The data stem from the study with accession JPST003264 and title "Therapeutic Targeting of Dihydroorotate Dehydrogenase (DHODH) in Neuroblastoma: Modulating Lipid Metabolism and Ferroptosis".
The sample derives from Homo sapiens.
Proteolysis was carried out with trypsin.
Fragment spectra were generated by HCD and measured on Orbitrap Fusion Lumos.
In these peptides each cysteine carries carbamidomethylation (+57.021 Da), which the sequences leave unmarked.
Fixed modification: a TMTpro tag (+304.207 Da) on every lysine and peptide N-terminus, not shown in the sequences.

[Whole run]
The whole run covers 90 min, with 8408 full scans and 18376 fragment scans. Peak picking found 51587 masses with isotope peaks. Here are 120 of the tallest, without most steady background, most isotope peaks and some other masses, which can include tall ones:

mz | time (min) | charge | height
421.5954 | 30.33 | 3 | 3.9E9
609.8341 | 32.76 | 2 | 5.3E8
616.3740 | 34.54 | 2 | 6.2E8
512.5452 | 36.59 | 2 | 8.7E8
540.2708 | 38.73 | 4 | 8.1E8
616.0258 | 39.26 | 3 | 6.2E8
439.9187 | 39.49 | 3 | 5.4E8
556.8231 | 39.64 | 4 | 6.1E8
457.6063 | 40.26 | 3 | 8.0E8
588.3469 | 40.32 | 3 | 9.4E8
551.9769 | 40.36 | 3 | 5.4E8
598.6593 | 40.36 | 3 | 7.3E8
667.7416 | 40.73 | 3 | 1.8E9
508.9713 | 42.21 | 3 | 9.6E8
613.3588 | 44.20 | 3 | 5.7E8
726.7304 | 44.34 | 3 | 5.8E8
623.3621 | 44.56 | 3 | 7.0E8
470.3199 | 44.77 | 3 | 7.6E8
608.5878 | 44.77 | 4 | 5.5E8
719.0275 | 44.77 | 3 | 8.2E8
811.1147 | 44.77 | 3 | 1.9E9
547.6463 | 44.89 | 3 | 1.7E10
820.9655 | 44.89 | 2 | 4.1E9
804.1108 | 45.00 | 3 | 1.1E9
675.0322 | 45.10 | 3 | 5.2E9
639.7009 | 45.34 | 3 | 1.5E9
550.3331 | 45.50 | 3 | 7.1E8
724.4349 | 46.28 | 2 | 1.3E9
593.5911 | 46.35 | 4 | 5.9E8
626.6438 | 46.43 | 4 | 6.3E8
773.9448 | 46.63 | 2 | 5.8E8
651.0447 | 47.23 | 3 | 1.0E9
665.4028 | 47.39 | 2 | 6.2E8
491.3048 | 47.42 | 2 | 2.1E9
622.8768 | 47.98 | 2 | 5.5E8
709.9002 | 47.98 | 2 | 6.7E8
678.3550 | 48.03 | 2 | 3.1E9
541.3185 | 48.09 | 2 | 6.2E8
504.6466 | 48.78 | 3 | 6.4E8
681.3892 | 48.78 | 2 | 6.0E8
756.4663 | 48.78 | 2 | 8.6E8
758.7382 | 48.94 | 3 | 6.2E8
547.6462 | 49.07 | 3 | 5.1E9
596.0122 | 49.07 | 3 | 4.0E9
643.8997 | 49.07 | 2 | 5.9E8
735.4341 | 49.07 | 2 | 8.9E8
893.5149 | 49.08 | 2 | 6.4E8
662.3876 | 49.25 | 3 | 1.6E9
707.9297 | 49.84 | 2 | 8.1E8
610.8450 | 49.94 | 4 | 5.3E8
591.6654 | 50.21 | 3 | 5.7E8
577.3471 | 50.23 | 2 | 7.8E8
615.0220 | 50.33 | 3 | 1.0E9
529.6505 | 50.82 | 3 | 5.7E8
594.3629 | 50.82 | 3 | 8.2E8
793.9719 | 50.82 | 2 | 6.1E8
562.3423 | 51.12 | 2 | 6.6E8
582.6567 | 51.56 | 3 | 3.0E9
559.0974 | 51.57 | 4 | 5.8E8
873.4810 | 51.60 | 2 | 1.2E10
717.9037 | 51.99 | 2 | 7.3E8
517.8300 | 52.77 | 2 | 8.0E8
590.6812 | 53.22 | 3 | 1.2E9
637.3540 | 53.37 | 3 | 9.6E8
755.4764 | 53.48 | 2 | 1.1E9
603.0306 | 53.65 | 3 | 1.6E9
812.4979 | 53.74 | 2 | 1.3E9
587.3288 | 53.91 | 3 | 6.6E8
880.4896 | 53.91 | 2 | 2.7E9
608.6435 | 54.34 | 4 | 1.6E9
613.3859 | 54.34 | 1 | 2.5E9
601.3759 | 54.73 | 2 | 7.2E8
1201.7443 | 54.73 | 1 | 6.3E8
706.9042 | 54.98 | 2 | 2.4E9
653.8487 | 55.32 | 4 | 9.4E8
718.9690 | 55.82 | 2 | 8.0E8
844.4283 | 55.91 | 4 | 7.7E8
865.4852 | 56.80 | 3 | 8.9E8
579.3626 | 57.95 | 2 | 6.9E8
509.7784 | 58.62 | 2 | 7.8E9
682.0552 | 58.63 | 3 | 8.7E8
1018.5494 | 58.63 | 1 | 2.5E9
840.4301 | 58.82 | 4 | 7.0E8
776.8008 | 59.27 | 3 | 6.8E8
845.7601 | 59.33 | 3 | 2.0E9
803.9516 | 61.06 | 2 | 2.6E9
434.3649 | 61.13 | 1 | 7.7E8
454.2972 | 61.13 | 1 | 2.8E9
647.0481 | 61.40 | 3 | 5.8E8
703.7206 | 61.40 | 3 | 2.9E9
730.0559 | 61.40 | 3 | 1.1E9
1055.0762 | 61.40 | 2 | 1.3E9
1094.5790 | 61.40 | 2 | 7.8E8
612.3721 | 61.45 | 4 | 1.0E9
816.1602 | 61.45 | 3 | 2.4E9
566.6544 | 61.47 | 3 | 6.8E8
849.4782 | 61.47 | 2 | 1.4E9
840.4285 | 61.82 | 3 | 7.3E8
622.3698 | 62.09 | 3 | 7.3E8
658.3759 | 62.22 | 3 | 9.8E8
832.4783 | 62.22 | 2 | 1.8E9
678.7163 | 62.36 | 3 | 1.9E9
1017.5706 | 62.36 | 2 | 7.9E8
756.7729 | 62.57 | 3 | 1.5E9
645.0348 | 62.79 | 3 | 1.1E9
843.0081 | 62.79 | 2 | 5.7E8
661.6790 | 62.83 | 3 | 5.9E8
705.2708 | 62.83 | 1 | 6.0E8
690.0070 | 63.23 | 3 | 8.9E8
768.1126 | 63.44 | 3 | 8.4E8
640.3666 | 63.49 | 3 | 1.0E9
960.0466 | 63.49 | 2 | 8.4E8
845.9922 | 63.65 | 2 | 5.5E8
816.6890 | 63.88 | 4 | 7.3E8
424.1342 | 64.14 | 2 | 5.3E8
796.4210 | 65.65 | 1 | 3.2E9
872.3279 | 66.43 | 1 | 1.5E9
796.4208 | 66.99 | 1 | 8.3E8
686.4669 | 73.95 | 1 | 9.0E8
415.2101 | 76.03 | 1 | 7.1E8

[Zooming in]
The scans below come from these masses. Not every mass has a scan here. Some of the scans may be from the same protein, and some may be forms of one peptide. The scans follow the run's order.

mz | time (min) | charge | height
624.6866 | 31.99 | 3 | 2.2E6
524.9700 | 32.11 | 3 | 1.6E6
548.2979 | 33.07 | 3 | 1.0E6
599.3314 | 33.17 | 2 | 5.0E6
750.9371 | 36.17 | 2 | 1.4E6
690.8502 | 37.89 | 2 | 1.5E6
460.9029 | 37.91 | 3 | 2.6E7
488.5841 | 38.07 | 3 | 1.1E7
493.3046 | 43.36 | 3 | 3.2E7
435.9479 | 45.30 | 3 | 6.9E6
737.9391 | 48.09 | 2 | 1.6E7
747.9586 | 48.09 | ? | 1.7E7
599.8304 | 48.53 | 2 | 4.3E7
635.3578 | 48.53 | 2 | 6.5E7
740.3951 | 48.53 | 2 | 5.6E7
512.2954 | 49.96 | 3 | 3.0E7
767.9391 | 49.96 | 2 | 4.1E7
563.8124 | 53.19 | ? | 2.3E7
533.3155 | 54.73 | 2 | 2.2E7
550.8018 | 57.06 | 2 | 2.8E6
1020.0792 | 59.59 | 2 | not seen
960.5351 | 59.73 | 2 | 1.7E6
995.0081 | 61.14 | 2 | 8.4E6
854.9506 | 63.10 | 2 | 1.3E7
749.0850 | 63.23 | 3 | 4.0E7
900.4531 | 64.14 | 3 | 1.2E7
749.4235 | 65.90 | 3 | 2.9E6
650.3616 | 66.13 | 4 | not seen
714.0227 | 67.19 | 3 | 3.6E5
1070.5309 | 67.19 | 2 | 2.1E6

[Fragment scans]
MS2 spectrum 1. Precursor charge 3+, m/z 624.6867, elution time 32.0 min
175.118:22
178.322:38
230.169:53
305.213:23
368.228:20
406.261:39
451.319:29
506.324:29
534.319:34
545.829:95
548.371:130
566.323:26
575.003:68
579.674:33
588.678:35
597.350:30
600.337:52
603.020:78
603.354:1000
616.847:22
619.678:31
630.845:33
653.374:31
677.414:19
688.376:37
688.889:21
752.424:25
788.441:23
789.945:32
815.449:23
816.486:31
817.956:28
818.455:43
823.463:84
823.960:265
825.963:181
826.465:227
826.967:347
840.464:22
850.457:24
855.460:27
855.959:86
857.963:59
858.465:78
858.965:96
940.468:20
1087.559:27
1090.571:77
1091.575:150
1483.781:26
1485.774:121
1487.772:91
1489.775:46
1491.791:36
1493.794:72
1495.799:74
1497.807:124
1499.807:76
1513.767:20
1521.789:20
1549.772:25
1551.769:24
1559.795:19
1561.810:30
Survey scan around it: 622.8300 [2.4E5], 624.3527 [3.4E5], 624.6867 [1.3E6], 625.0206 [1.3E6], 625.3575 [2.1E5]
Marked peaks: 305.213 [intact tag], 406.261 [b1+], 451.319 [y1+], 506.324 [a2+], 534.319 [b2+], 545.829 [y7++], 548.371 [y2+], 603.354 [p-CH4SO+++], 677.414 [y3+], 816.486 [y4-NH3+], 940.468 [b6+]
Candidate: TQM[Oxidation]TSAVREPK [highly likely]
Protein: DNA-dependent protein kinase catalytic subunit (PRKDC, P78527)

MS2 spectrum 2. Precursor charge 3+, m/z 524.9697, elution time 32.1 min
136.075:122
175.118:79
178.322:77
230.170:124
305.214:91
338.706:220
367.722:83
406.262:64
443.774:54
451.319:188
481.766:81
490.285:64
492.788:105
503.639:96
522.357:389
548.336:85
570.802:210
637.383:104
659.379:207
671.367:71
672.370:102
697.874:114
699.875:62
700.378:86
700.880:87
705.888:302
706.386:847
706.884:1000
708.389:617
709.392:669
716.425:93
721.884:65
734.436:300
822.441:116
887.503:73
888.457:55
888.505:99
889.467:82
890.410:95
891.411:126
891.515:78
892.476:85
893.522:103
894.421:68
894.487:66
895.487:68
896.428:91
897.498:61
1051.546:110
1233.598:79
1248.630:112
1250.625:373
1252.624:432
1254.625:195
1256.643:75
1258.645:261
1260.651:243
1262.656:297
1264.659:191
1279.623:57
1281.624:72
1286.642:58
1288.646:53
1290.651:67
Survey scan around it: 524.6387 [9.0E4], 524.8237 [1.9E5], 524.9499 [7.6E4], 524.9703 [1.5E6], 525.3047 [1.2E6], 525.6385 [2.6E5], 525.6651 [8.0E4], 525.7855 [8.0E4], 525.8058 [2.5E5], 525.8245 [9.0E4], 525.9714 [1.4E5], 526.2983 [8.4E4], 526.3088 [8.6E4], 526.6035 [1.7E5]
Marked peaks: 136.075 [imm. Y], 305.214 [intact tag], 338.706 [b3++], 367.722 [y4++], 406.262 [b1+], 451.319 [y1+], 522.357 [y2+], 637.383 [y3+], 659.379 [b3-NH3+], 716.425 [y4-H2O+], 734.436 [y4+], 822.441 [b4-NH3+], 897.498 [y5+], 1051.546 [b6+]
Candidate: TNRYPDAK [almost certain]
Protein: DNA-dependent protein kinase catalytic subunit (PRKDC, P78527)

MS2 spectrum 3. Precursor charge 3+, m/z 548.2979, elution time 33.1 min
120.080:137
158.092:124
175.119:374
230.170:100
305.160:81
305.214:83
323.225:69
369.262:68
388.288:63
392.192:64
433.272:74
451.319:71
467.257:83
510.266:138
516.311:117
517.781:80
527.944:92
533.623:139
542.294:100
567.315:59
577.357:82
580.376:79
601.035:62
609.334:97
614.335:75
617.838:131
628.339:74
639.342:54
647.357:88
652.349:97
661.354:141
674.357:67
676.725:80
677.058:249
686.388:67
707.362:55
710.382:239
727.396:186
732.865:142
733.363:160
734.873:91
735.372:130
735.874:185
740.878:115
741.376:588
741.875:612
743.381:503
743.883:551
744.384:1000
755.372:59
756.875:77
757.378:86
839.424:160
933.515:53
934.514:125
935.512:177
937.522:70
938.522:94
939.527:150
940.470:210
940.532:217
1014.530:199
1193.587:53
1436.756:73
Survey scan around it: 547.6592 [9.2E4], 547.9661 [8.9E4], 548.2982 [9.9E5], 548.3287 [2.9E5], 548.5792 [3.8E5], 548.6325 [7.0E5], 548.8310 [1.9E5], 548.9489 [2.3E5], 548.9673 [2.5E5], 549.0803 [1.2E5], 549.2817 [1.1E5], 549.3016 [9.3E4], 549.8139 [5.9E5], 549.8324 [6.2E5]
Marked peaks: 120.080 [imm. F], 158.092 [y1-NH3+], 175.119 [y1+], 305.160 [y2-NH3+], 305.214 [intact tag], 392.192 [y3-NH3+], 433.272 [b2+], 467.257 [b6++], 510.266 [y4+], 517.781 [b7++], 542.294 [p-H2O+++], 567.315 [b8++], 609.334 [y5+], 617.838 [b9++], 652.349 [b10-H2O++], 661.354 [b10++], 686.388 [b4-NH3+], 710.382 [y6+], 839.424 [y7+], 940.470 [y8+], 1193.587 [y10-NH3+]
Candidate: GANRTETVTSFR [almost certain]
Protein: DNA-dependent protein kinase catalytic subunit (PRKDC, P78527)

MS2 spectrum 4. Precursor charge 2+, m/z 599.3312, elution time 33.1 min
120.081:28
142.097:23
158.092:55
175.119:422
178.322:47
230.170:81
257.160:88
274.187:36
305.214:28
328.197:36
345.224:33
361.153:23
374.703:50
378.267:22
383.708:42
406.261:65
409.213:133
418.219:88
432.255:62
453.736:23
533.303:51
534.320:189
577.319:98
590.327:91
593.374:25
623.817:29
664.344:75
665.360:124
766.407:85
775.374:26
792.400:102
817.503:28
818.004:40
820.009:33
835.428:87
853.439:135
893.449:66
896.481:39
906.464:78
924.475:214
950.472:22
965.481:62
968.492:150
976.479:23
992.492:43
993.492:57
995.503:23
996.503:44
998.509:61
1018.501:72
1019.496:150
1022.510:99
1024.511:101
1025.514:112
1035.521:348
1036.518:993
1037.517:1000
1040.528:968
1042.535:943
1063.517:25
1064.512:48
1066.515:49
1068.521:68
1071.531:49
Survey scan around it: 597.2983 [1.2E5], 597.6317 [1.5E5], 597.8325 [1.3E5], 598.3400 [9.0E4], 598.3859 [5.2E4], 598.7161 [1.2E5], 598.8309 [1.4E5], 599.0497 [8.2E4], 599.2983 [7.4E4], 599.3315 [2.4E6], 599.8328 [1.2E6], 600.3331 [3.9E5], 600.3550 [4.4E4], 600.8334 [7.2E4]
Marked peaks: 158.092 [y1-NH3+], 175.119 [y1+], 257.160 [y2-NH3+], 274.187 [y2+], 305.214 [intact tag], 328.197 [y3-NH3+], 345.224 [y3+], 361.153 [internal-QMT], 378.267 [a1+], 406.261 [b1+], 432.255 [y4+], 533.303 [y5+], 534.320 [b2+], 590.327 [p-H2O++], 664.344 [y6+], 665.360 [b3+], 766.407 [b4+], 775.374 [y7-NH3+], 792.400 [y7+], 835.428 [b5-H2O+], 853.439 [b5+], 896.481 [a6+], 906.464 [b6-H2O+], 924.475 [b6+]
Candidate: TQMTSAVR [almost certain]
Protein: DNA-dependent protein kinase catalytic subunit (PRKDC, P78527)

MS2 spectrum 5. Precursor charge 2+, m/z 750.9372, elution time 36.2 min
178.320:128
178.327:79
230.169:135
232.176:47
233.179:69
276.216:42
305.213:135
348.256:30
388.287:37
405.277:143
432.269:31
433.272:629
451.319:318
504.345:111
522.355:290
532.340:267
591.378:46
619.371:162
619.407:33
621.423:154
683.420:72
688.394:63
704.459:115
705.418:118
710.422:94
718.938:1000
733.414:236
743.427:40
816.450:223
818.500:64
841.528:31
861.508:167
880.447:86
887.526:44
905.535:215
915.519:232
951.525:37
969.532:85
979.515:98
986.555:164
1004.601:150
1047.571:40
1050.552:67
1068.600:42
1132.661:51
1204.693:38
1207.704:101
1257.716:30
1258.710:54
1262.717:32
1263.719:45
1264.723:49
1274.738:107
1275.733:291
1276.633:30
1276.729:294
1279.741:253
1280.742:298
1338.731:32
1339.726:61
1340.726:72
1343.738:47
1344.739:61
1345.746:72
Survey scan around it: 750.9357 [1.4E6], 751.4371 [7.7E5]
Marked peaks: 305.213 [intact tag], 405.277 [a1+], 433.272 [b1+], 451.319 [y1+], 504.345 [a2+], 522.355 [y2+], 532.340 [b2+], 591.378 [a3+], 619.371 [b3+], 621.423 [y3+], 704.459 [y4-CH4SO+], 705.418 [a4+], 718.938 [p-CH4SO++], 733.414 [b4+], 816.450 [b5-CH4SO+], 818.500 [y5-CH4SO+], 880.447 [b5+], 905.535 [y6-CH4SO+], 915.519 [b6-CH4SO+], 951.525 [y6-H2O+], 969.532 [y6+], 979.515 [b6+], 986.555 [b7-CH4SO+], 1004.601 [y7-CH4SO+], 1050.552 [b7+], 1068.600 [y7+]
Candidate: QVSNM[Oxidation]VAK [almost certain]
Protein: DNA-dependent protein kinase catalytic subunit (PRKDC, P78527)

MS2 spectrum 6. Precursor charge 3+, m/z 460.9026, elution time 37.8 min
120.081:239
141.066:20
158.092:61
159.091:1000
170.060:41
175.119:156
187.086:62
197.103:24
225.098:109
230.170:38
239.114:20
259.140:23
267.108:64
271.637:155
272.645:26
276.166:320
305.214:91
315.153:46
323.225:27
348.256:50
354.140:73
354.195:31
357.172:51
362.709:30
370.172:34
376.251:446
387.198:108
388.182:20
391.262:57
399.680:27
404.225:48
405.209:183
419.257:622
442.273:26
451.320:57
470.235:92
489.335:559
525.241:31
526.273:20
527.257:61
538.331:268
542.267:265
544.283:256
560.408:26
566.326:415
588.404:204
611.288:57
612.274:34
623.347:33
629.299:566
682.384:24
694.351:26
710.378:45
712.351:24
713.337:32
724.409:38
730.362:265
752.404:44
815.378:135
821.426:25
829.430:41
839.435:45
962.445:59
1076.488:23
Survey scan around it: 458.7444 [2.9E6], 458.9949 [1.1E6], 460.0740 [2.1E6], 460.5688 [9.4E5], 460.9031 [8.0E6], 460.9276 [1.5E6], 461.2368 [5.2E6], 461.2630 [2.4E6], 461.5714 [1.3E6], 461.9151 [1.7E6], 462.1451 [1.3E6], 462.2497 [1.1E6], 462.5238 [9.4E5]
Marked peaks: 120.081 [imm. F], 158.092 [y1-NH3+], 159.091 [imm. W], 175.119 [y1+], 197.103 [internal-SH-CO], 225.098 [internal-SH], 239.114 [internal-HE-CO], 259.140 [y2-NH3+], 267.108 [internal-HE], 271.637 [y4++], 276.166 [y2+], 305.214 [intact tag], 315.153 [y5++], 354.140 [internal-SHE], 387.198 [y3-H2O+], 388.182 [y3-NH3+], 391.262 [a1+], 399.680 [y6-NH3++], 405.209 [y3+], 419.257 [b1+], 525.241 [y4-NH3+], 538.331 [a2+], 542.267 [y4+], 566.326 [b2+], 611.288 [y5-H2O+], 612.274 [y5-NH3+], 629.299 [y5+], 724.409 [a3+], 752.404 [b3+], 815.378 [y6+], 821.426 [b4-H2O+], 839.435 [b4+], 962.445 [y7+]
Candidate: NFWSHETR [almost certain]
Protein: DNA-dependent protein kinase catalytic subunit (PRKDC, P78527)

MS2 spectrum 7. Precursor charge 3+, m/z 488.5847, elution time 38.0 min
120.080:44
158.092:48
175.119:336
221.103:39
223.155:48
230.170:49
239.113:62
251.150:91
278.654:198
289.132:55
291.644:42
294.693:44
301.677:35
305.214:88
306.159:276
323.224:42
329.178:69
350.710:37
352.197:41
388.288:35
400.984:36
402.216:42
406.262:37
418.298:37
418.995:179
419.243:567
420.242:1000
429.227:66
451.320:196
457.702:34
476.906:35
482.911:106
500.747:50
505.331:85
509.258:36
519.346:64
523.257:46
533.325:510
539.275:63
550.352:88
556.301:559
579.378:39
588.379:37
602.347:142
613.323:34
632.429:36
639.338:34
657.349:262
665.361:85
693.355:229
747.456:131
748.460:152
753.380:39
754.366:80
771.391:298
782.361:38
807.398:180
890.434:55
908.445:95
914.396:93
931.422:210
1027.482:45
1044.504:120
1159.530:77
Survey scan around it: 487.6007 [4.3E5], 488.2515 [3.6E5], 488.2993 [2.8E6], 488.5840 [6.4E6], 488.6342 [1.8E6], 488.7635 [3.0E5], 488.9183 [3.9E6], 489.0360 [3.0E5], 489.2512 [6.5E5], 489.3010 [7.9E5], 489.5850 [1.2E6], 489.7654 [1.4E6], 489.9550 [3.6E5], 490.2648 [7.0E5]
Marked peaks: 158.092 [y1-NH3+], 175.119 [y1+], 221.103 [internal-TH-H2O], 223.155 [internal-HL-CO], 239.113 [internal-TH], 251.150 [internal-HL], 278.654 [y4++], 289.132 [y2-NH3+], 305.214 [intact tag], 306.159 [y2+], 329.178 [y5++], 352.197 [internal-THL], 402.216 [y3-NH3+], 419.243 [y3+], 420.242 [b1+], 457.702 [y7-NH3++], 482.911 [p-NH3+++], 505.331 [a2+], 523.257 [b6++], 533.325 [b2+], 539.275 [y4-NH3+], 556.301 [y4+], 639.338 [y5-H2O+], 657.349 [y5+], 665.361 [a3+], 693.355 [b3+], 753.380 [y6-H2O+], 754.366 [y6-NH3+], 771.391 [y6+], 807.398 [b4+], 890.434 [b5-H2O+], 908.445 [b5+], 914.396 [y7-NH3+], 931.422 [y7+], 1044.504 [y8+]
Candidate: DLCNTHLMR [almost certain]
Protein: DNA-dependent protein kinase catalytic subunit (PRKDC, P78527)

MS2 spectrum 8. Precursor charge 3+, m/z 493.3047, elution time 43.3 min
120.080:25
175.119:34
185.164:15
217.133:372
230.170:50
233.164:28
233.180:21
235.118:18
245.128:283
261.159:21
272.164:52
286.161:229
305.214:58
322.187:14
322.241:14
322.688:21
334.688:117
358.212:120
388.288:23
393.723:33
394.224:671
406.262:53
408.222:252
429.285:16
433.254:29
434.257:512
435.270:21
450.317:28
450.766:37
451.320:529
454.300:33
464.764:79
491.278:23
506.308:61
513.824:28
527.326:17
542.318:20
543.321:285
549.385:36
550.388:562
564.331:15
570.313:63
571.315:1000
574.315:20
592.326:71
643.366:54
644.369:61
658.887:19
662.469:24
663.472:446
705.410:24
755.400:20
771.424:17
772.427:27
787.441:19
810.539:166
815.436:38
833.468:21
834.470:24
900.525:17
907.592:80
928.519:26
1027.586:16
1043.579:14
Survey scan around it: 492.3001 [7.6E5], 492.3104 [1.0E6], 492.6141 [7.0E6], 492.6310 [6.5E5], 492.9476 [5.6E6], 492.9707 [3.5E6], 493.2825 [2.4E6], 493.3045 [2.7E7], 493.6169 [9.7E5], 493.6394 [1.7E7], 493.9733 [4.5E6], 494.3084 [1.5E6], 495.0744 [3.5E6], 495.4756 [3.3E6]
Marked peaks: 120.080 [imm. F], 217.133 [internal-PF-CO], 233.164 [internal-FL-CO], 235.118 [internal-HP], 245.128 [internal-PF], 261.159 [internal-FL], 286.161 [b2++], 305.214 [intact tag], 334.688 [b3++], 358.212 [internal-PFL], 406.262 [a1+], 408.222 [b4++], 434.257 [b1+], 451.320 [y1+], 454.300 [y5++], 464.764 [b5++], 543.321 [a2+], 550.388 [y2+], 571.315 [b2+], 663.472 [y3+], 787.441 [a4+], 810.539 [y4+], 815.436 [b4+], 900.525 [a5+], 907.592 [y5+], 928.519 [b5+], 1027.586 [b6+]
Candidate: EHPFLVK [almost certain]
Protein: DNA-dependent protein kinase catalytic subunit (PRKDC, P78527)

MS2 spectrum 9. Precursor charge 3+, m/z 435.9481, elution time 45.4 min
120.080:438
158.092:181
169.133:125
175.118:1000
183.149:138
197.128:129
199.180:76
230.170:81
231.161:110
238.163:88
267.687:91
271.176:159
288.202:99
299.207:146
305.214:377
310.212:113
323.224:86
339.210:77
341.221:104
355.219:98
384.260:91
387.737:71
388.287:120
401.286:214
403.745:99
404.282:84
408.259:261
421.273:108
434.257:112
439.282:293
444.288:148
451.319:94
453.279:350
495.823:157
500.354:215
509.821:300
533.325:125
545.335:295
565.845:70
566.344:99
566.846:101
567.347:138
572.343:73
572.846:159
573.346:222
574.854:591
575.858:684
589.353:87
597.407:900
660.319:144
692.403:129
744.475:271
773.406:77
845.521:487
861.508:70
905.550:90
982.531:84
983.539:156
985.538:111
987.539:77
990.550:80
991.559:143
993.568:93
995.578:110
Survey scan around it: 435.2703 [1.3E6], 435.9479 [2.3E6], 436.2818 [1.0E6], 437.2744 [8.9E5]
Marked peaks: 120.080 [imm. F], 158.092 [y1-NH3+], 169.133 [internal-PV-CO], 175.118 [y1+], 197.128 [internal-PV], 231.161 [b1++], 271.176 [y2-NH3+], 288.202 [y2+], 299.207 [y5++], 305.214 [intact tag], 310.212 [internal-PVL], 355.219 [b3++], 384.260 [y3-NH3+], 401.286 [y3+], 403.745 [b4++], 453.279 [b5++], 500.354 [y4+], 509.821 [b6++], 545.335 [b2-NH3+], 597.407 [y5+], 692.403 [b3-NH3+], 744.475 [y6+], 845.521 [y7+], 905.550 [b5+]
Candidate: RTFPVLLR [almost certain]
Protein: DNA-dependent protein kinase catalytic subunit (PRKDC, P78527)

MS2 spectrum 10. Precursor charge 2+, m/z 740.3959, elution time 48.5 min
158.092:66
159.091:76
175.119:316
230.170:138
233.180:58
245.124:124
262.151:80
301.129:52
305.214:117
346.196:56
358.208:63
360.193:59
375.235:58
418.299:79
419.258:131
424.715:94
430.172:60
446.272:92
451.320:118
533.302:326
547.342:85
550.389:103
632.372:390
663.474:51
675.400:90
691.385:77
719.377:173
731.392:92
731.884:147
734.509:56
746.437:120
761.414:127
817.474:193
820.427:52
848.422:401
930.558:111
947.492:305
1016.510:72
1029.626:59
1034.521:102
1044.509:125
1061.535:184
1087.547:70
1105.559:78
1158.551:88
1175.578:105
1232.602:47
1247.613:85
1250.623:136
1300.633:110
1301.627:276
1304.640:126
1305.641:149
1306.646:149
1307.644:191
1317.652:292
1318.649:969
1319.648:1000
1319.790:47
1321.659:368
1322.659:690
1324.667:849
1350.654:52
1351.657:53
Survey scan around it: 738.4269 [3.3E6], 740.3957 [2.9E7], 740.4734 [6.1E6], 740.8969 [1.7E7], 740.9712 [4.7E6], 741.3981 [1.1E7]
Marked peaks: 158.092 [y1-NH3+], 159.091 [imm. W], 175.119 [y1+], 245.124 [y2-NH3+], 262.151 [y2+], 305.214 [intact tag], 358.208 [y3-NH3+], 375.235 [y3+], 419.258 [b1+], 430.172 [internal-NWE], 446.272 [y4+], 533.302 [b2+], 632.372 [y6+], 691.385 [a3+], 719.377 [b3+], 731.392 [p-H2O++], 731.884 [p-NH3++], 761.414 [y7+], 820.427 [a4+], 848.422 [b4+], 947.492 [b5+], 1016.510 [b6-H2O+], 1034.521 [b6+], 1044.509 [y9-NH3+], 1061.535 [y9+], 1087.547 [b7-H2O+], 1105.559 [b7+]
Candidate: NNWEVSALSR [almost certain]
Protein: DNA-dependent protein kinase catalytic subunit (PRKDC, P78527)
Further peaks fit a co-eluting peptide: LEQAAIVK, charge 2, m/z 740.47; its peaks: 451.320 [y1+], 547.342 [b2+], 550.389 [y2+], 663.474 [y3+], 675.400 [b3+], 734.509 [y4+], 746.437 [b4+], 817.474 [b5+], 930.558 [b6+], 1029.626 [b7+]

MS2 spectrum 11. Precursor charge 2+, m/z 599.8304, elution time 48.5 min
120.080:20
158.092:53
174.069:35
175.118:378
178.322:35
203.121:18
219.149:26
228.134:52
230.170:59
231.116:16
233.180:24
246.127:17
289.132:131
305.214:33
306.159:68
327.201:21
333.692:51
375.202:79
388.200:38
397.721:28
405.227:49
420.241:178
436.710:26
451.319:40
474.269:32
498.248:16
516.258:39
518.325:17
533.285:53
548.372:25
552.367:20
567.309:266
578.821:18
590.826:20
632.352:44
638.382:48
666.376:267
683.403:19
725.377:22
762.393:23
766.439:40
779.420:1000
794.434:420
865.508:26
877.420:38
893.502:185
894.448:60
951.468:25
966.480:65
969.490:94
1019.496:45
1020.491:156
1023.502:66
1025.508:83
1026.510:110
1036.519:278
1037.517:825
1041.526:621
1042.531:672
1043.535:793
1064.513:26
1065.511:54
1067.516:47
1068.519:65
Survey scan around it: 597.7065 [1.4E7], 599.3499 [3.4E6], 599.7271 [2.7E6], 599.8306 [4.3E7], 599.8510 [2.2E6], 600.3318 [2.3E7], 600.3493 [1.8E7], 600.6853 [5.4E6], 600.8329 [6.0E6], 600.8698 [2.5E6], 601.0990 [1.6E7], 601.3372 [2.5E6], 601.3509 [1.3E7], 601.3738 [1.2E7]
Marked peaks: 120.080 [imm. F], 158.092 [y1-NH3+], 175.118 [y1+], 203.121 [internal-VM-CO], 228.134 [internal-VQ], 231.116 [internal-VM], 289.132 [y2-NH3+], 305.214 [intact tag], 306.159 [y2+], 327.201 [internal-VQV], 375.202 [internal-FVQ], 388.200 [y3-NH3+], 405.227 [y3+], 420.241 [b1+], 474.269 [internal-FVQV], 516.258 [y4-NH3+], 533.285 [y4+], 567.309 [b2+], 590.826 [p-H2O++], 632.352 [y5+], 638.382 [a3+], 666.376 [b3+], 762.393 [y6-NH3+], 766.439 [a4+], 779.420 [y6+], 794.434 [b4+], 865.508 [a5+], 893.502 [b5+]
Candidate: DFVQVMR [almost certain]
Protein: DNA-dependent protein kinase catalytic subunit (PRKDC, P78527)

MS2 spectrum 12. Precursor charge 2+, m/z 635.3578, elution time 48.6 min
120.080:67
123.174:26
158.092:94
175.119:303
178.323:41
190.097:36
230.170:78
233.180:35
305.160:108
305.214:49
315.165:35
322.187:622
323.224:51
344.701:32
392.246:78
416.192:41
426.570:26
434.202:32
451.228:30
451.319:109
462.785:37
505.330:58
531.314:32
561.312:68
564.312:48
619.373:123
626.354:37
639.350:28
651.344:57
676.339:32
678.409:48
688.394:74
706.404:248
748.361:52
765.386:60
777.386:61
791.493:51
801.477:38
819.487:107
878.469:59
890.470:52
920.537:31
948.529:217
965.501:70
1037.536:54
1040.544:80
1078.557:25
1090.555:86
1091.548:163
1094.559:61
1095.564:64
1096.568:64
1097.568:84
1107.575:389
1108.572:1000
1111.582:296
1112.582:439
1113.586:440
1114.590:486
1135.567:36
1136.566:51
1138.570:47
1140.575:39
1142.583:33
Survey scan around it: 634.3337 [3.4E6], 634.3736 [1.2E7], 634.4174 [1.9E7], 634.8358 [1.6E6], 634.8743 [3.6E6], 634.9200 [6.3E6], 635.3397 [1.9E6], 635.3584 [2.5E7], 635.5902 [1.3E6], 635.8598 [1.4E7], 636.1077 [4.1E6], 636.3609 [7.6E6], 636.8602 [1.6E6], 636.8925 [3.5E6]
Marked peaks: 120.080 [imm. F], 158.092 [y1-NH3+], 175.119 [y1+], 305.160 [y2-NH3+], 305.214 [intact tag], 315.165 [internal-LNS], 322.187 [y2+], 392.246 [b1+], 434.202 [y3-NH3+], 451.228 [y3+], 505.330 [b2+], 564.312 [y4+], 619.373 [b3+], 626.354 [p-H2O++], 651.344 [y5+], 678.409 [a4+], 688.394 [b4-H2O+], 706.404 [b4+], 748.361 [y6-NH3+], 765.386 [y6+], 791.493 [a5+], 801.477 [b5-H2O+], 819.487 [b5+], 878.469 [y7+], 920.537 [a6+], 948.529 [b6+]
Candidate: SLNSIEFR [almost certain]
Protein: DNA-dependent protein kinase catalytic subunit (PRKDC, P78527)

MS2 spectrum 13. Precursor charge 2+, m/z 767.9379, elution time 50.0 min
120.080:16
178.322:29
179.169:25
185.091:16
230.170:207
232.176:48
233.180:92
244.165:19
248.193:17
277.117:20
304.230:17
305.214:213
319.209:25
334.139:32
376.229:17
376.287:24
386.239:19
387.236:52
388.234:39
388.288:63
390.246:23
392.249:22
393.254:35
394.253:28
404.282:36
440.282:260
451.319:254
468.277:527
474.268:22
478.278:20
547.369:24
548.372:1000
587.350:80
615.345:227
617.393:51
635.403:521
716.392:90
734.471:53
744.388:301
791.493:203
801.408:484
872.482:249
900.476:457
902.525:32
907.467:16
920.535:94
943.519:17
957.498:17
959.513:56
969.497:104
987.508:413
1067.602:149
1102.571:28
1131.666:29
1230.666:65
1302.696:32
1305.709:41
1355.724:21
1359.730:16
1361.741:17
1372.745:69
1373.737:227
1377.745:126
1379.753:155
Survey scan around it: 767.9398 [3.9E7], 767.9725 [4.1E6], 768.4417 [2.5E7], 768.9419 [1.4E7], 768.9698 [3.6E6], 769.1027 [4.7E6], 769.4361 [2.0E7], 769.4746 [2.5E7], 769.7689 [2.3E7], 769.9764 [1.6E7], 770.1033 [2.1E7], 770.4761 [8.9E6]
Marked peaks: 120.080 [imm. F], 185.091 [internal-SP], 277.117 [internal-FE], 305.214 [intact tag], 334.139 [internal-FEG], 440.282 [a1+], 451.319 [y1+], 468.277 [b1+], 548.372 [y2+], 587.350 [a2+], 615.345 [b2+], 617.393 [y3-H2O+], 635.403 [y3+], 716.392 [a3+], 734.471 [y4+], 744.388 [b3+], 791.493 [y5+], 801.408 [b4+], 872.482 [a5+], 900.476 [b5+], 902.525 [y6-H2O+], 920.535 [y6+], 959.513 [a6+], 969.497 [b6-H2O+], 987.508 [b6+], 1067.602 [y7+]
Candidate: YFEGVSPK [almost certain]
Protein: DNA-dependent protein kinase catalytic subunit (PRKDC, P78527)

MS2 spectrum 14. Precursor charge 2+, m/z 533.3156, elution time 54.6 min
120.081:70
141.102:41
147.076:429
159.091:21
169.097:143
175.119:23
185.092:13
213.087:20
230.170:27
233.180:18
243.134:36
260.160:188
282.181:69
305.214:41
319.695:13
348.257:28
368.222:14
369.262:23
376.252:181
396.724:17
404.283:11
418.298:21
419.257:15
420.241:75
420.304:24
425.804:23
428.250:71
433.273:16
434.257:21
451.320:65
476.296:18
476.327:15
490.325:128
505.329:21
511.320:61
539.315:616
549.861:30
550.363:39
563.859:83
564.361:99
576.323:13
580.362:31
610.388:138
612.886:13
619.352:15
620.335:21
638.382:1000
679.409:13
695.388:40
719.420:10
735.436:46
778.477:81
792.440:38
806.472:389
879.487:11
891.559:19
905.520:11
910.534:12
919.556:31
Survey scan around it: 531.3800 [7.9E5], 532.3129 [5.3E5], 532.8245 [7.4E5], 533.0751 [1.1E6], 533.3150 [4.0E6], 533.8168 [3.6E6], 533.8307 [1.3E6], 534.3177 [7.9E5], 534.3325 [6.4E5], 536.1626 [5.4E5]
Marked peaks: 141.102 [internal-PA-CO], 147.076 [y1+], 169.097 [internal-PA], 243.134 [y2-NH3+], 260.160 [y2+], 282.181 [internal-PAL], 305.214 [intact tag], 348.257 [a1+], 376.252 [b1+], 428.250 [y4+], 511.320 [a2+], 539.315 [b2+], 610.388 [a3+], 638.382 [b3+], 735.436 [b4+], 778.477 [a5+], 806.472 [b5+], 891.559 [a6+], 919.556 [b6+]
Candidate: AYVPALQ [almost certain]
Protein: DNA-dependent protein kinase catalytic subunit (PRKDC, P78527)

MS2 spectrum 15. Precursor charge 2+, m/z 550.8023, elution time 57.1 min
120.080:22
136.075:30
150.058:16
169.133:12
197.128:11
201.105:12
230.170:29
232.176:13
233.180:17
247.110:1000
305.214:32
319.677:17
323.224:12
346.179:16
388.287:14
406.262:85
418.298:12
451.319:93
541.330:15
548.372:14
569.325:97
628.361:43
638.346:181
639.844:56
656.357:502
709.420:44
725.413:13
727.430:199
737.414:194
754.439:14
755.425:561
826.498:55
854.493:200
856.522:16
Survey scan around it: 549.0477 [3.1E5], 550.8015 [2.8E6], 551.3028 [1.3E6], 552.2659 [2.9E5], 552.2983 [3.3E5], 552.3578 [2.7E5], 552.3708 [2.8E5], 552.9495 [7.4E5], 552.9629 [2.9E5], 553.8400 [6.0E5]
Marked peaks: 136.075 [imm. Y], 150.058 [y1+], 169.133 [internal-VP-CO], 197.128 [internal-VP], 247.110 [y2+], 305.214 [intact tag], 346.179 [y3+], 406.262 [b1+], 541.330 [a2+], 569.325 [b2+], 628.361 [a3+], 638.346 [b3-H2O+], 656.357 [b3+], 727.430 [a4+], 737.414 [b4-H2O+], 755.425 [b4+], 826.498 [a5+], 854.493 [b5+]
Candidate: TYSVVPM [almost certain]
Protein: DNA-dependent protein kinase catalytic subunit (PRKDC, P78527)

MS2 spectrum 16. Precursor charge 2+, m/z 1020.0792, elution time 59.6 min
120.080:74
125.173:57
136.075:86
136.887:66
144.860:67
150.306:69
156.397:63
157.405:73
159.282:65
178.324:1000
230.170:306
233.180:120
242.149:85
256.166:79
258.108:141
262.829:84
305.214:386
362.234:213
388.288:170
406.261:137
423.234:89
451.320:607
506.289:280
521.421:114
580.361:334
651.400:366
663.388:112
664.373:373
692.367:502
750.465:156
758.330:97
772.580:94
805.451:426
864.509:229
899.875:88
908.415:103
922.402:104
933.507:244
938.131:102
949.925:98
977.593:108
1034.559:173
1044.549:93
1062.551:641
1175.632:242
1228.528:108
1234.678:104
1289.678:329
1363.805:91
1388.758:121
Marked peaks: 242.149 [internal-IQ], 258.108 [internal-QE], 305.214 [intact tag], 362.234 [b1+], 451.320 [y1+], 506.289 [b3+], 580.361 [y2+], 651.400 [y3+], 664.373 [a4+], 692.367 [b4+], 750.465 [y4+], 805.451 [b5+], 864.509 [y5+], 933.507 [b6+], 977.593 [y6+], 1034.559 [a7+], 1044.549 [b7-H2O+], 1062.551 [b7+], 1175.632 [b8+], 1289.678 [b9+], 1388.758 [b10+]
Candidate: GGSWIQEINVAEK [highly likely]
Protein: DNA-dependent protein kinase catalytic subunit (PRKDC, P78527)

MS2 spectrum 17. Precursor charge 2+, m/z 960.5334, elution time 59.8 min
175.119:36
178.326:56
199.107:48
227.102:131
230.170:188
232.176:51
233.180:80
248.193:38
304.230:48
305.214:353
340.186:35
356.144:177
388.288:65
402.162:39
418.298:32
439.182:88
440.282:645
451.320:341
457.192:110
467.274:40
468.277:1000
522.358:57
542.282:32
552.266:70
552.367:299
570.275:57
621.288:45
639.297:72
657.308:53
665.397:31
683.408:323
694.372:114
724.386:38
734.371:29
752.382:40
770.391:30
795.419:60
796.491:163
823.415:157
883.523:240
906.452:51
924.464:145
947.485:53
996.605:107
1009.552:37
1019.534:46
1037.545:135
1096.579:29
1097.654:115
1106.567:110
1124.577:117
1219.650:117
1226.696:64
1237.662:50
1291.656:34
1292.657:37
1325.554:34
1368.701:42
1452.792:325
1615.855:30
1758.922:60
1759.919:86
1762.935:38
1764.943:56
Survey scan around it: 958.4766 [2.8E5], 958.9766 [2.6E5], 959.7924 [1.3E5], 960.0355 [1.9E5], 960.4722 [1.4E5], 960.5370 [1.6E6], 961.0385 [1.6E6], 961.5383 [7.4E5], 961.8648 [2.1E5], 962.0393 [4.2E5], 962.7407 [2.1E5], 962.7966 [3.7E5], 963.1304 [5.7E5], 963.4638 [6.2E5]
Marked peaks: 199.107 [internal-PE-CO], 227.102 [internal-PE], 305.214 [intact tag], 356.144 [internal-PEE], 440.282 [a1+], 451.320 [y1+], 457.192 [internal-PEET], 468.277 [b1+], 552.367 [y2+], 570.275 [internal-PEETL], 657.308 [internal-PEETLS], 665.397 [y3-H2O+], 683.408 [y3+], 694.372 [b3+], 795.419 [a4+], 796.491 [y4+], 823.415 [b4+], 883.523 [y5+], 906.452 [b5-H2O+], 924.464 [b5+], 996.605 [y6+], 1009.552 [a6+], 1019.534 [b6-H2O+], 1037.545 [b6+], 1096.579 [a7+], 1097.654 [y7+], 1106.567 [b7-H2O+], 1124.577 [b7+], 1219.650 [b8-H2O+], 1226.696 [y8+], 1237.662 [b8+], 1368.701 [b9+], 1452.792 [y10+]
Candidate: YPEETLSLMTK [almost certain]
Protein: DNA-dependent protein kinase catalytic subunit (PRKDC, P78527)

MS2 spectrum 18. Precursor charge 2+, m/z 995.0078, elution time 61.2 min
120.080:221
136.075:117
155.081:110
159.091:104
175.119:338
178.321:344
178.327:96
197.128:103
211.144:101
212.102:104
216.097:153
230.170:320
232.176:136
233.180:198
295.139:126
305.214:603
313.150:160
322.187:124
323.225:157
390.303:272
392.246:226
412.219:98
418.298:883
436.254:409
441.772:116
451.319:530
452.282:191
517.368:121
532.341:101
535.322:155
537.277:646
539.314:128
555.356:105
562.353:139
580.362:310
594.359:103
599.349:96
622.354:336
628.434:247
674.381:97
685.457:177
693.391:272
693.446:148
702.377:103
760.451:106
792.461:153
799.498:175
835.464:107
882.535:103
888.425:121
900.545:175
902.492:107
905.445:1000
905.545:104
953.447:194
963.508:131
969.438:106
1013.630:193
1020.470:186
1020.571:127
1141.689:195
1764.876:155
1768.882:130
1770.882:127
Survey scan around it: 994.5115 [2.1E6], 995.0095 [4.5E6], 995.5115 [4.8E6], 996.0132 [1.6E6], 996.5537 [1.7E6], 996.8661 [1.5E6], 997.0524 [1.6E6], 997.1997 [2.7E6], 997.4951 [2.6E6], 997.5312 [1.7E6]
Marked peaks: 120.080 [imm. F], 175.119 [y1+], 305.214 [intact tag], 322.187 [y2+], 436.254 [b1+], 535.322 [b2+], 537.277 [y4+], 594.359 [a3+], 622.354 [b3+], 693.391 [b4+], 792.461 [b5+], 905.445 [y8-CH4SO+], 905.545 [b6+], 969.438 [y8+], 1020.470 [y9-CH4SO+], 1020.571 [b7+]
Candidate: MVSAVLN[Deamidated]GM[Oxidation]LDQSFR [highly likely]
Protein: DNA-dependent protein kinase catalytic subunit (PRKDC, P78527)

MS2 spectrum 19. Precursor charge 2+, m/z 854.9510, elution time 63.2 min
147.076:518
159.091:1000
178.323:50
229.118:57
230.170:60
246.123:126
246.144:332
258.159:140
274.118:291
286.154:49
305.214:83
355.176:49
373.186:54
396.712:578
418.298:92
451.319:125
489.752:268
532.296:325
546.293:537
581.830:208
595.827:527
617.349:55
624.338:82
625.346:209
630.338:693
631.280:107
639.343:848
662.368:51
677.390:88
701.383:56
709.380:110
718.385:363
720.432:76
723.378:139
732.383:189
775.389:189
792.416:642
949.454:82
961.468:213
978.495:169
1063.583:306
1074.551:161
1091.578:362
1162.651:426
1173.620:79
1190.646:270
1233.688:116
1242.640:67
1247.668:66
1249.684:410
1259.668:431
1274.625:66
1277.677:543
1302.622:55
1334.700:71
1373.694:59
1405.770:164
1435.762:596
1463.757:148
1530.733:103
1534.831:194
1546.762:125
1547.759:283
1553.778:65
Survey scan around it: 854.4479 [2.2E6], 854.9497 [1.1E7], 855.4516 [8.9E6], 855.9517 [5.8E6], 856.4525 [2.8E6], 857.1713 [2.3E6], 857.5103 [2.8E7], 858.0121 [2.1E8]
Marked peaks: 147.076 [y1+], 159.091 [imm. W], 229.118 [y2-NH3+], 246.123 [internal-SW-CO], 246.144 [y2+], 258.159 [internal-WV-CO], 274.118 [internal-SW], 286.154 [internal-WV], 305.214 [intact tag], 355.176 [internal-VSW-H2O], 373.186 [internal-VSW], 489.752 [b5++], 546.293 [b6++], 595.827 [b7++], 630.338 [b8-H2O++], 639.343 [b8++], 677.390 [b3+], 723.378 [b9-H2O++], 732.383 [b9++], 775.389 [b4-NH3+], 792.416 [b4+], 961.468 [b5-NH3+], 978.495 [b5+], 1063.583 [a6+], 1074.551 [b6-NH3+], 1091.578 [b6+], 1162.651 [a7+], 1173.620 [b7-NH3+], 1190.646 [b7+], 1249.684 [a8+], 1259.668 [b8-H2O+], 1277.677 [b8+], 1435.762 [a9+], 1463.757 [b9+]
Candidate: TRDDWLVSWVQ [almost certain]
Protein: DNA-dependent protein kinase catalytic subunit (PRKDC, P78527)

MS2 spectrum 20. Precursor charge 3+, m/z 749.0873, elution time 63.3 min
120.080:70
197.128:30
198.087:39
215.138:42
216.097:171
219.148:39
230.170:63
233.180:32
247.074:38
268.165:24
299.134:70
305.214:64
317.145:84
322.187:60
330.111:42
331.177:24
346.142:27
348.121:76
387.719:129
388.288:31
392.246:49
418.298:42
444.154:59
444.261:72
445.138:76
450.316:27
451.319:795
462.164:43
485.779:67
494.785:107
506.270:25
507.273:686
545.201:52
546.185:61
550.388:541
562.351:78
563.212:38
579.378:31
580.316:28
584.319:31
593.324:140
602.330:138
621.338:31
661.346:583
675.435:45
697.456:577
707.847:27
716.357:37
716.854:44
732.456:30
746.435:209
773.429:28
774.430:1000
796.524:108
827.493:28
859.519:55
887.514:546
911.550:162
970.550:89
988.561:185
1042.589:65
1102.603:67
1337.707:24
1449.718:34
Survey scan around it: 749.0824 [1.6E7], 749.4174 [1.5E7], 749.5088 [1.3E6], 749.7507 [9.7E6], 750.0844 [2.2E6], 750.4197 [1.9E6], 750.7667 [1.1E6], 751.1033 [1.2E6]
Marked peaks: 120.080 [imm. F], 197.128 [internal-LT-H2O], 198.087 [internal-TN-H2O], 215.138 [internal-LT], 216.097 [internal-TN], 247.074 [internal-MD], 268.165 [internal-PGL], 299.134 [internal-TNT-H2O], 305.214 [intact tag], 317.145 [internal-TNT], 330.111 [internal-TMD-H2O], 346.142 [internal-MDV], 348.121 [internal-TMD], 392.246 [b1+], 451.319 [y1+], 462.164 [internal-NTMD], 507.273 [b2+], 550.388 [y2+], 661.346 [b4+], 697.456 [y3+], 746.435 [a5+], 774.430 [b5+], 796.524 [y4+], 859.519 [a6+], 887.514 [b6+], 911.550 [y5+], 970.550 [b7-H2O+], 988.561 [b7+], 1042.589 [y6+], 1102.603 [b8+], 1449.718 [b11+]
Candidate: SDPGLLTNTMDVFVK [highly likely]
Protein: DNA-dependent protein kinase catalytic subunit (PRKDC, P78527)

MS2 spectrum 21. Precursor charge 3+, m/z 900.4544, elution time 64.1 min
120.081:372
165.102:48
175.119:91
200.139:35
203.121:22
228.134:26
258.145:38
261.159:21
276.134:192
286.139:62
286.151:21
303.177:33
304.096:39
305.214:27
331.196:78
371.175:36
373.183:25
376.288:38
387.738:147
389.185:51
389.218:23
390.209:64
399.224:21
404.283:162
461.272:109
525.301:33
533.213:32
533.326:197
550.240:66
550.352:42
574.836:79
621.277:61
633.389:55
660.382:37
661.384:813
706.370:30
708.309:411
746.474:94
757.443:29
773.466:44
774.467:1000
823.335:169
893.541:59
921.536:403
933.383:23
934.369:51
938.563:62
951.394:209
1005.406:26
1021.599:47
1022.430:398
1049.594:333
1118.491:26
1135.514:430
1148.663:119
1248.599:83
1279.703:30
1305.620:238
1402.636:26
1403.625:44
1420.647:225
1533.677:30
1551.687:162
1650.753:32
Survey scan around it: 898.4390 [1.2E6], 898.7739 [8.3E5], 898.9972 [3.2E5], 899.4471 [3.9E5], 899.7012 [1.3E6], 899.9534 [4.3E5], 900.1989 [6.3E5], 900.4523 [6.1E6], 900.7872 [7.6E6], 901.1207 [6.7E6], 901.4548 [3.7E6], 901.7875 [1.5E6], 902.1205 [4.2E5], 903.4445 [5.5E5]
Marked peaks: 120.081 [imm. F], 175.119 [y1+], 200.139 [internal-QV-CO], 228.134 [internal-QV], 261.159 [internal-LF], 276.134 [internal-FQ], 286.139 [internal-N[Deamidated]GI], 286.151 [y2-NH3+], 303.177 [y2+], 304.096 [internal-MN[Deamidated]G], 305.214 [intact tag], 373.183 [y3-NH3+], 376.288 [a1+], 389.218 [internal-QLF], 390.209 [y3+], 399.224 [internal-N[Deamidated]GIL], 404.283 [b1+], 533.213 [y4-NH3+], 533.326 [b2+], 550.240 [y4+], 621.277 [y5+], 633.389 [a3+], 661.384 [b3+], 708.309 [y6+], 746.474 [a4+], 757.443 [b4-NH3+], 774.467 [b4+], 823.335 [y7+], 893.541 [a5+], 921.536 [b5+], 933.383 [y8-H2O+], 934.369 [y8-NH3+], 951.394 [y8+], 1005.406 [y9-NH3+], 1021.599 [a6+], 1022.430 [y9+], 1049.594 [b6+], 1118.491 [y10-NH3+], 1135.514 [y10+], 1148.663 [b7+], 1248.599 [y11+], 1279.703 [b8+], 1305.620 [y12+], 1402.636 [y13-H2O+], 1403.625 [y13-NH3+], 1420.647 [y13+], 1533.677 [y14-H2O+], 1551.687 [y14+], 1650.753 [y15+]
Candidate: VEQLFQVMN[Deamidated]GILAQDSACSQR [almost certain]
Protein: DNA-dependent protein kinase catalytic subunit (PRKDC, P78527)

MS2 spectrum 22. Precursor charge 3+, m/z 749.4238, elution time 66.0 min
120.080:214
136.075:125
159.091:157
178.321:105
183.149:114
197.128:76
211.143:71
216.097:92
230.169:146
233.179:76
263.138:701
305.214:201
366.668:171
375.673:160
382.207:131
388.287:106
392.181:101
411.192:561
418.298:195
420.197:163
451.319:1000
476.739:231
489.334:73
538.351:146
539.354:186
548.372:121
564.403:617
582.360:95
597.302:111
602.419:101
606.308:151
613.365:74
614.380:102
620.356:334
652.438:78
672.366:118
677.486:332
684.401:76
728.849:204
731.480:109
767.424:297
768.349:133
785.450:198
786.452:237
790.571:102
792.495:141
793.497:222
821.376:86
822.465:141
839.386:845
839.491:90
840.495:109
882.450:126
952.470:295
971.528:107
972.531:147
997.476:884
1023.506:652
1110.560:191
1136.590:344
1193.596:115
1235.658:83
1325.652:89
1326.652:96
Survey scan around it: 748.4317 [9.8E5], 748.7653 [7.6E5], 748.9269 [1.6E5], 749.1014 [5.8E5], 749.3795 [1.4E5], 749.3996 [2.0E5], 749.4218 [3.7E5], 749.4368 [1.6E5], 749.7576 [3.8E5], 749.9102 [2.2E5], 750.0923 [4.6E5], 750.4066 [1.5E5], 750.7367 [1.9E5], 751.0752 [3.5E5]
Marked peaks: 120.080 [imm. F], 305.214 [intact tag], 418.298 [b1+], 451.319 [y1+], 564.403 [y2+], 620.356 [b3+], 677.486 [y3+], 767.424 [b4+], 790.571 [y4+], 882.450 [b5+], 997.476 [b6+], 1110.560 [b7+], 1193.596 [b8-H2O+], 1325.652 [b9+], 1326.652 [b9+ iso1]
Candidate: LSDFN[Deamidated]DITNMLLLK [almost certain]
Protein: DNA-dependent protein kinase catalytic subunit (PRKDC, P78527)

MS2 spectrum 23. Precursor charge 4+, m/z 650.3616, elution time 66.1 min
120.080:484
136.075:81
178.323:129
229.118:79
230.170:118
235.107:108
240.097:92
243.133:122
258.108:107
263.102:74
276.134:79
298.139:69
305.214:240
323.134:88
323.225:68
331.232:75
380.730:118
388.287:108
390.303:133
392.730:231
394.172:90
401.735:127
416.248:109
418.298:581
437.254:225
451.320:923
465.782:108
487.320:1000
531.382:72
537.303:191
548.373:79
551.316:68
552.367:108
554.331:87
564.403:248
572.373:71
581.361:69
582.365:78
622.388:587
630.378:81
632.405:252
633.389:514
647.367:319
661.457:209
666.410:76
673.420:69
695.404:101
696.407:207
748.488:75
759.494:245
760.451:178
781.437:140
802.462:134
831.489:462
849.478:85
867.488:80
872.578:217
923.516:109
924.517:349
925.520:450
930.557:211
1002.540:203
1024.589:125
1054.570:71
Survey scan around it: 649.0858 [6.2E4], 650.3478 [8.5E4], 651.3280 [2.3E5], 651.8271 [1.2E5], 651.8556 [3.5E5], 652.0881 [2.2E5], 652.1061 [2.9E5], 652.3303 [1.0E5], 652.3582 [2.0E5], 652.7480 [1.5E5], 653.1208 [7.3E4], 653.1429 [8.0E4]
Marked peaks: 305.214 [intact tag], 451.320 [y1+], 552.367 [y2+], 647.367 [b3+], 666.410 [y3+], 760.451 [b4+], 781.437 [y4+], 831.489 [b5+], 930.557 [b6+], 1054.570 [y7+]
Candidate: NLDLAVLELMQSSVDNTK [almost certain]
Protein: DNA-dependent protein kinase catalytic subunit (PRKDC, P78527)

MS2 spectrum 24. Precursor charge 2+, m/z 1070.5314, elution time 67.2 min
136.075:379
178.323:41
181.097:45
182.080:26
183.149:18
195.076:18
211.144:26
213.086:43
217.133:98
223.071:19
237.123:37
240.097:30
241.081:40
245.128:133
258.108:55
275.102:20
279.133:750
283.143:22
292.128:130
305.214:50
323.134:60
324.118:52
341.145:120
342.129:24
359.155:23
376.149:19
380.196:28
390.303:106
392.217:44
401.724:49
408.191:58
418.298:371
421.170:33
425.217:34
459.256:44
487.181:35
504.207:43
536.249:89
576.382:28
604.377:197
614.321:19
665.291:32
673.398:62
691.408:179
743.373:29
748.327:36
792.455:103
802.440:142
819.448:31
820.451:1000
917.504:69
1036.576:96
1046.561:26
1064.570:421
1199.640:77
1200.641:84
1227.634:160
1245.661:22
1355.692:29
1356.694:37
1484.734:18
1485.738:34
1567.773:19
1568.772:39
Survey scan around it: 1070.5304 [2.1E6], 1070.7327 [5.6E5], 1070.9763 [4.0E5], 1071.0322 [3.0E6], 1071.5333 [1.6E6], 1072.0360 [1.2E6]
Marked peaks: 136.075 [imm. Y], 182.080 [y1+], 183.149 [internal-LP-CO], 211.144 [internal-LP], 217.133 [internal-PF-CO], 240.097 [internal-QE-H2O], 245.128 [internal-PF], 258.108 [internal-QE], 279.133 [y2+], 292.128 [internal-YQ], 305.214 [intact tag], 341.145 [internal-QET-H2O], 359.155 [internal-QET], 390.303 [a1+], 392.217 [y3+], 408.191 [internal-PFY], 418.298 [b1+], 421.170 [internal-YQE], 536.249 [internal-PFYQ], 576.382 [a2+], 604.377 [b2+], 665.291 [internal-PFYQE], 673.398 [b3-H2O+], 691.408 [b3+], 792.455 [a4+], 802.440 [b4-H2O+], 820.451 [b4+], 917.504 [b5+], 1036.576 [a6+], 1046.561 [b6-H2O+], 1064.570 [b6+], 1199.640 [a7+], 1200.641 [a7+ iso1], 1227.634 [b7+], 1355.692 [b8+], 1356.694 [b8+ iso1], 1484.734 [b9+], 1567.773 [b10-H2O+]
Candidate: IWSEPFYQETYLPY [almost certain]
Protein: DNA-dependent protein kinase catalytic subunit (PRKDC, P78527)

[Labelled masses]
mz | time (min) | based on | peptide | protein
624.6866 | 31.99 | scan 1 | TQM[Oxidation]TSAVREPK | PRKDC
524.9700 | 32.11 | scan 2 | TNRYPDAK | PRKDC
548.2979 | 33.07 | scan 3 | GANRTETVTSFR | PRKDC
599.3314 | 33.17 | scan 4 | TQMTSAVR | PRKDC
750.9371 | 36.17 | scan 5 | QVSNM[Oxidation]VAK | PRKDC
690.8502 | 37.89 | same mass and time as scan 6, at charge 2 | NFWSHETR | PRKDC
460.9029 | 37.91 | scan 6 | NFWSHETR | PRKDC
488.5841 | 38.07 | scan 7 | DLCNTHLMR | PRKDC
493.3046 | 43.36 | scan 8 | EHPFLVK | PRKDC
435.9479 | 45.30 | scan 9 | RTFPVLLR | PRKDC
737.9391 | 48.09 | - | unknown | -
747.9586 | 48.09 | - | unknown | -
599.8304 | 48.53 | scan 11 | DFVQVMR | PRKDC
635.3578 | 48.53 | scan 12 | SLNSIEFR | PRKDC
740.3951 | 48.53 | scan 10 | NNWEVSALSR | PRKDC
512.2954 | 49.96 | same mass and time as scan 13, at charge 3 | YFEGVSPK | PRKDC
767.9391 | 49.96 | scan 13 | YFEGVSPK | PRKDC
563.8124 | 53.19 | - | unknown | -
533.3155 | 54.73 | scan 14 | AYVPALQ | PRKDC
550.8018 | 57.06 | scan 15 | TYSVVPM | PRKDC
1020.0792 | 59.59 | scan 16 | GGSWIQEINVAEK | PRKDC
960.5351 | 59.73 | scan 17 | YPEETLSLMTK | PRKDC
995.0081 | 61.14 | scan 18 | MVSAVLN[Deamidated]GM[Oxidation]LDQSFR | PRKDC
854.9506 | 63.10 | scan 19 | TRDDWLVSWVQ | PRKDC
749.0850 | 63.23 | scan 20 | SDPGLLTNTMDVFVK | PRKDC
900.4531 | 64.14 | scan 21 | VEQLFQVMN[Deamidated]GILAQDSACSQR | PRKDC
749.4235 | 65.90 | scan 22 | LSDFN[Deamidated]DITNMLLLK | PRKDC
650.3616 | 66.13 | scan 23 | NLDLAVLELMQSSVDNTK | PRKDC
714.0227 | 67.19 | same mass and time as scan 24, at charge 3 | IWSEPFYQETYLPY | PRKDC
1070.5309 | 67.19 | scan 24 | IWSEPFYQETYLPY | PRKDC

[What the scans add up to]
- Scans 1, 2, 3, 4, 5, 6, 7, 8, 9, 10, 11, 12, 13, 14, 15, 16, 17, 18, 19, 20, 21, 22, 23 and 24: 24 peptides of DNA-dependent protein kinase catalytic subunit (PRKDC, P78527). These scans cover residues 72-79, 206-216, 322-329, 682-689, 747-753, 811-820, 964-971, 1362-1370, 1574-1606, 2419-2425, 2523-2530, 3030-3043, 3165-3172, 3268-3278, 3475-3485, 3656-3669, 3747-3753, 3764-3784, 3790-3796, 3861-3872, 3993-4007 and 4024-4036 of its 4128 residues.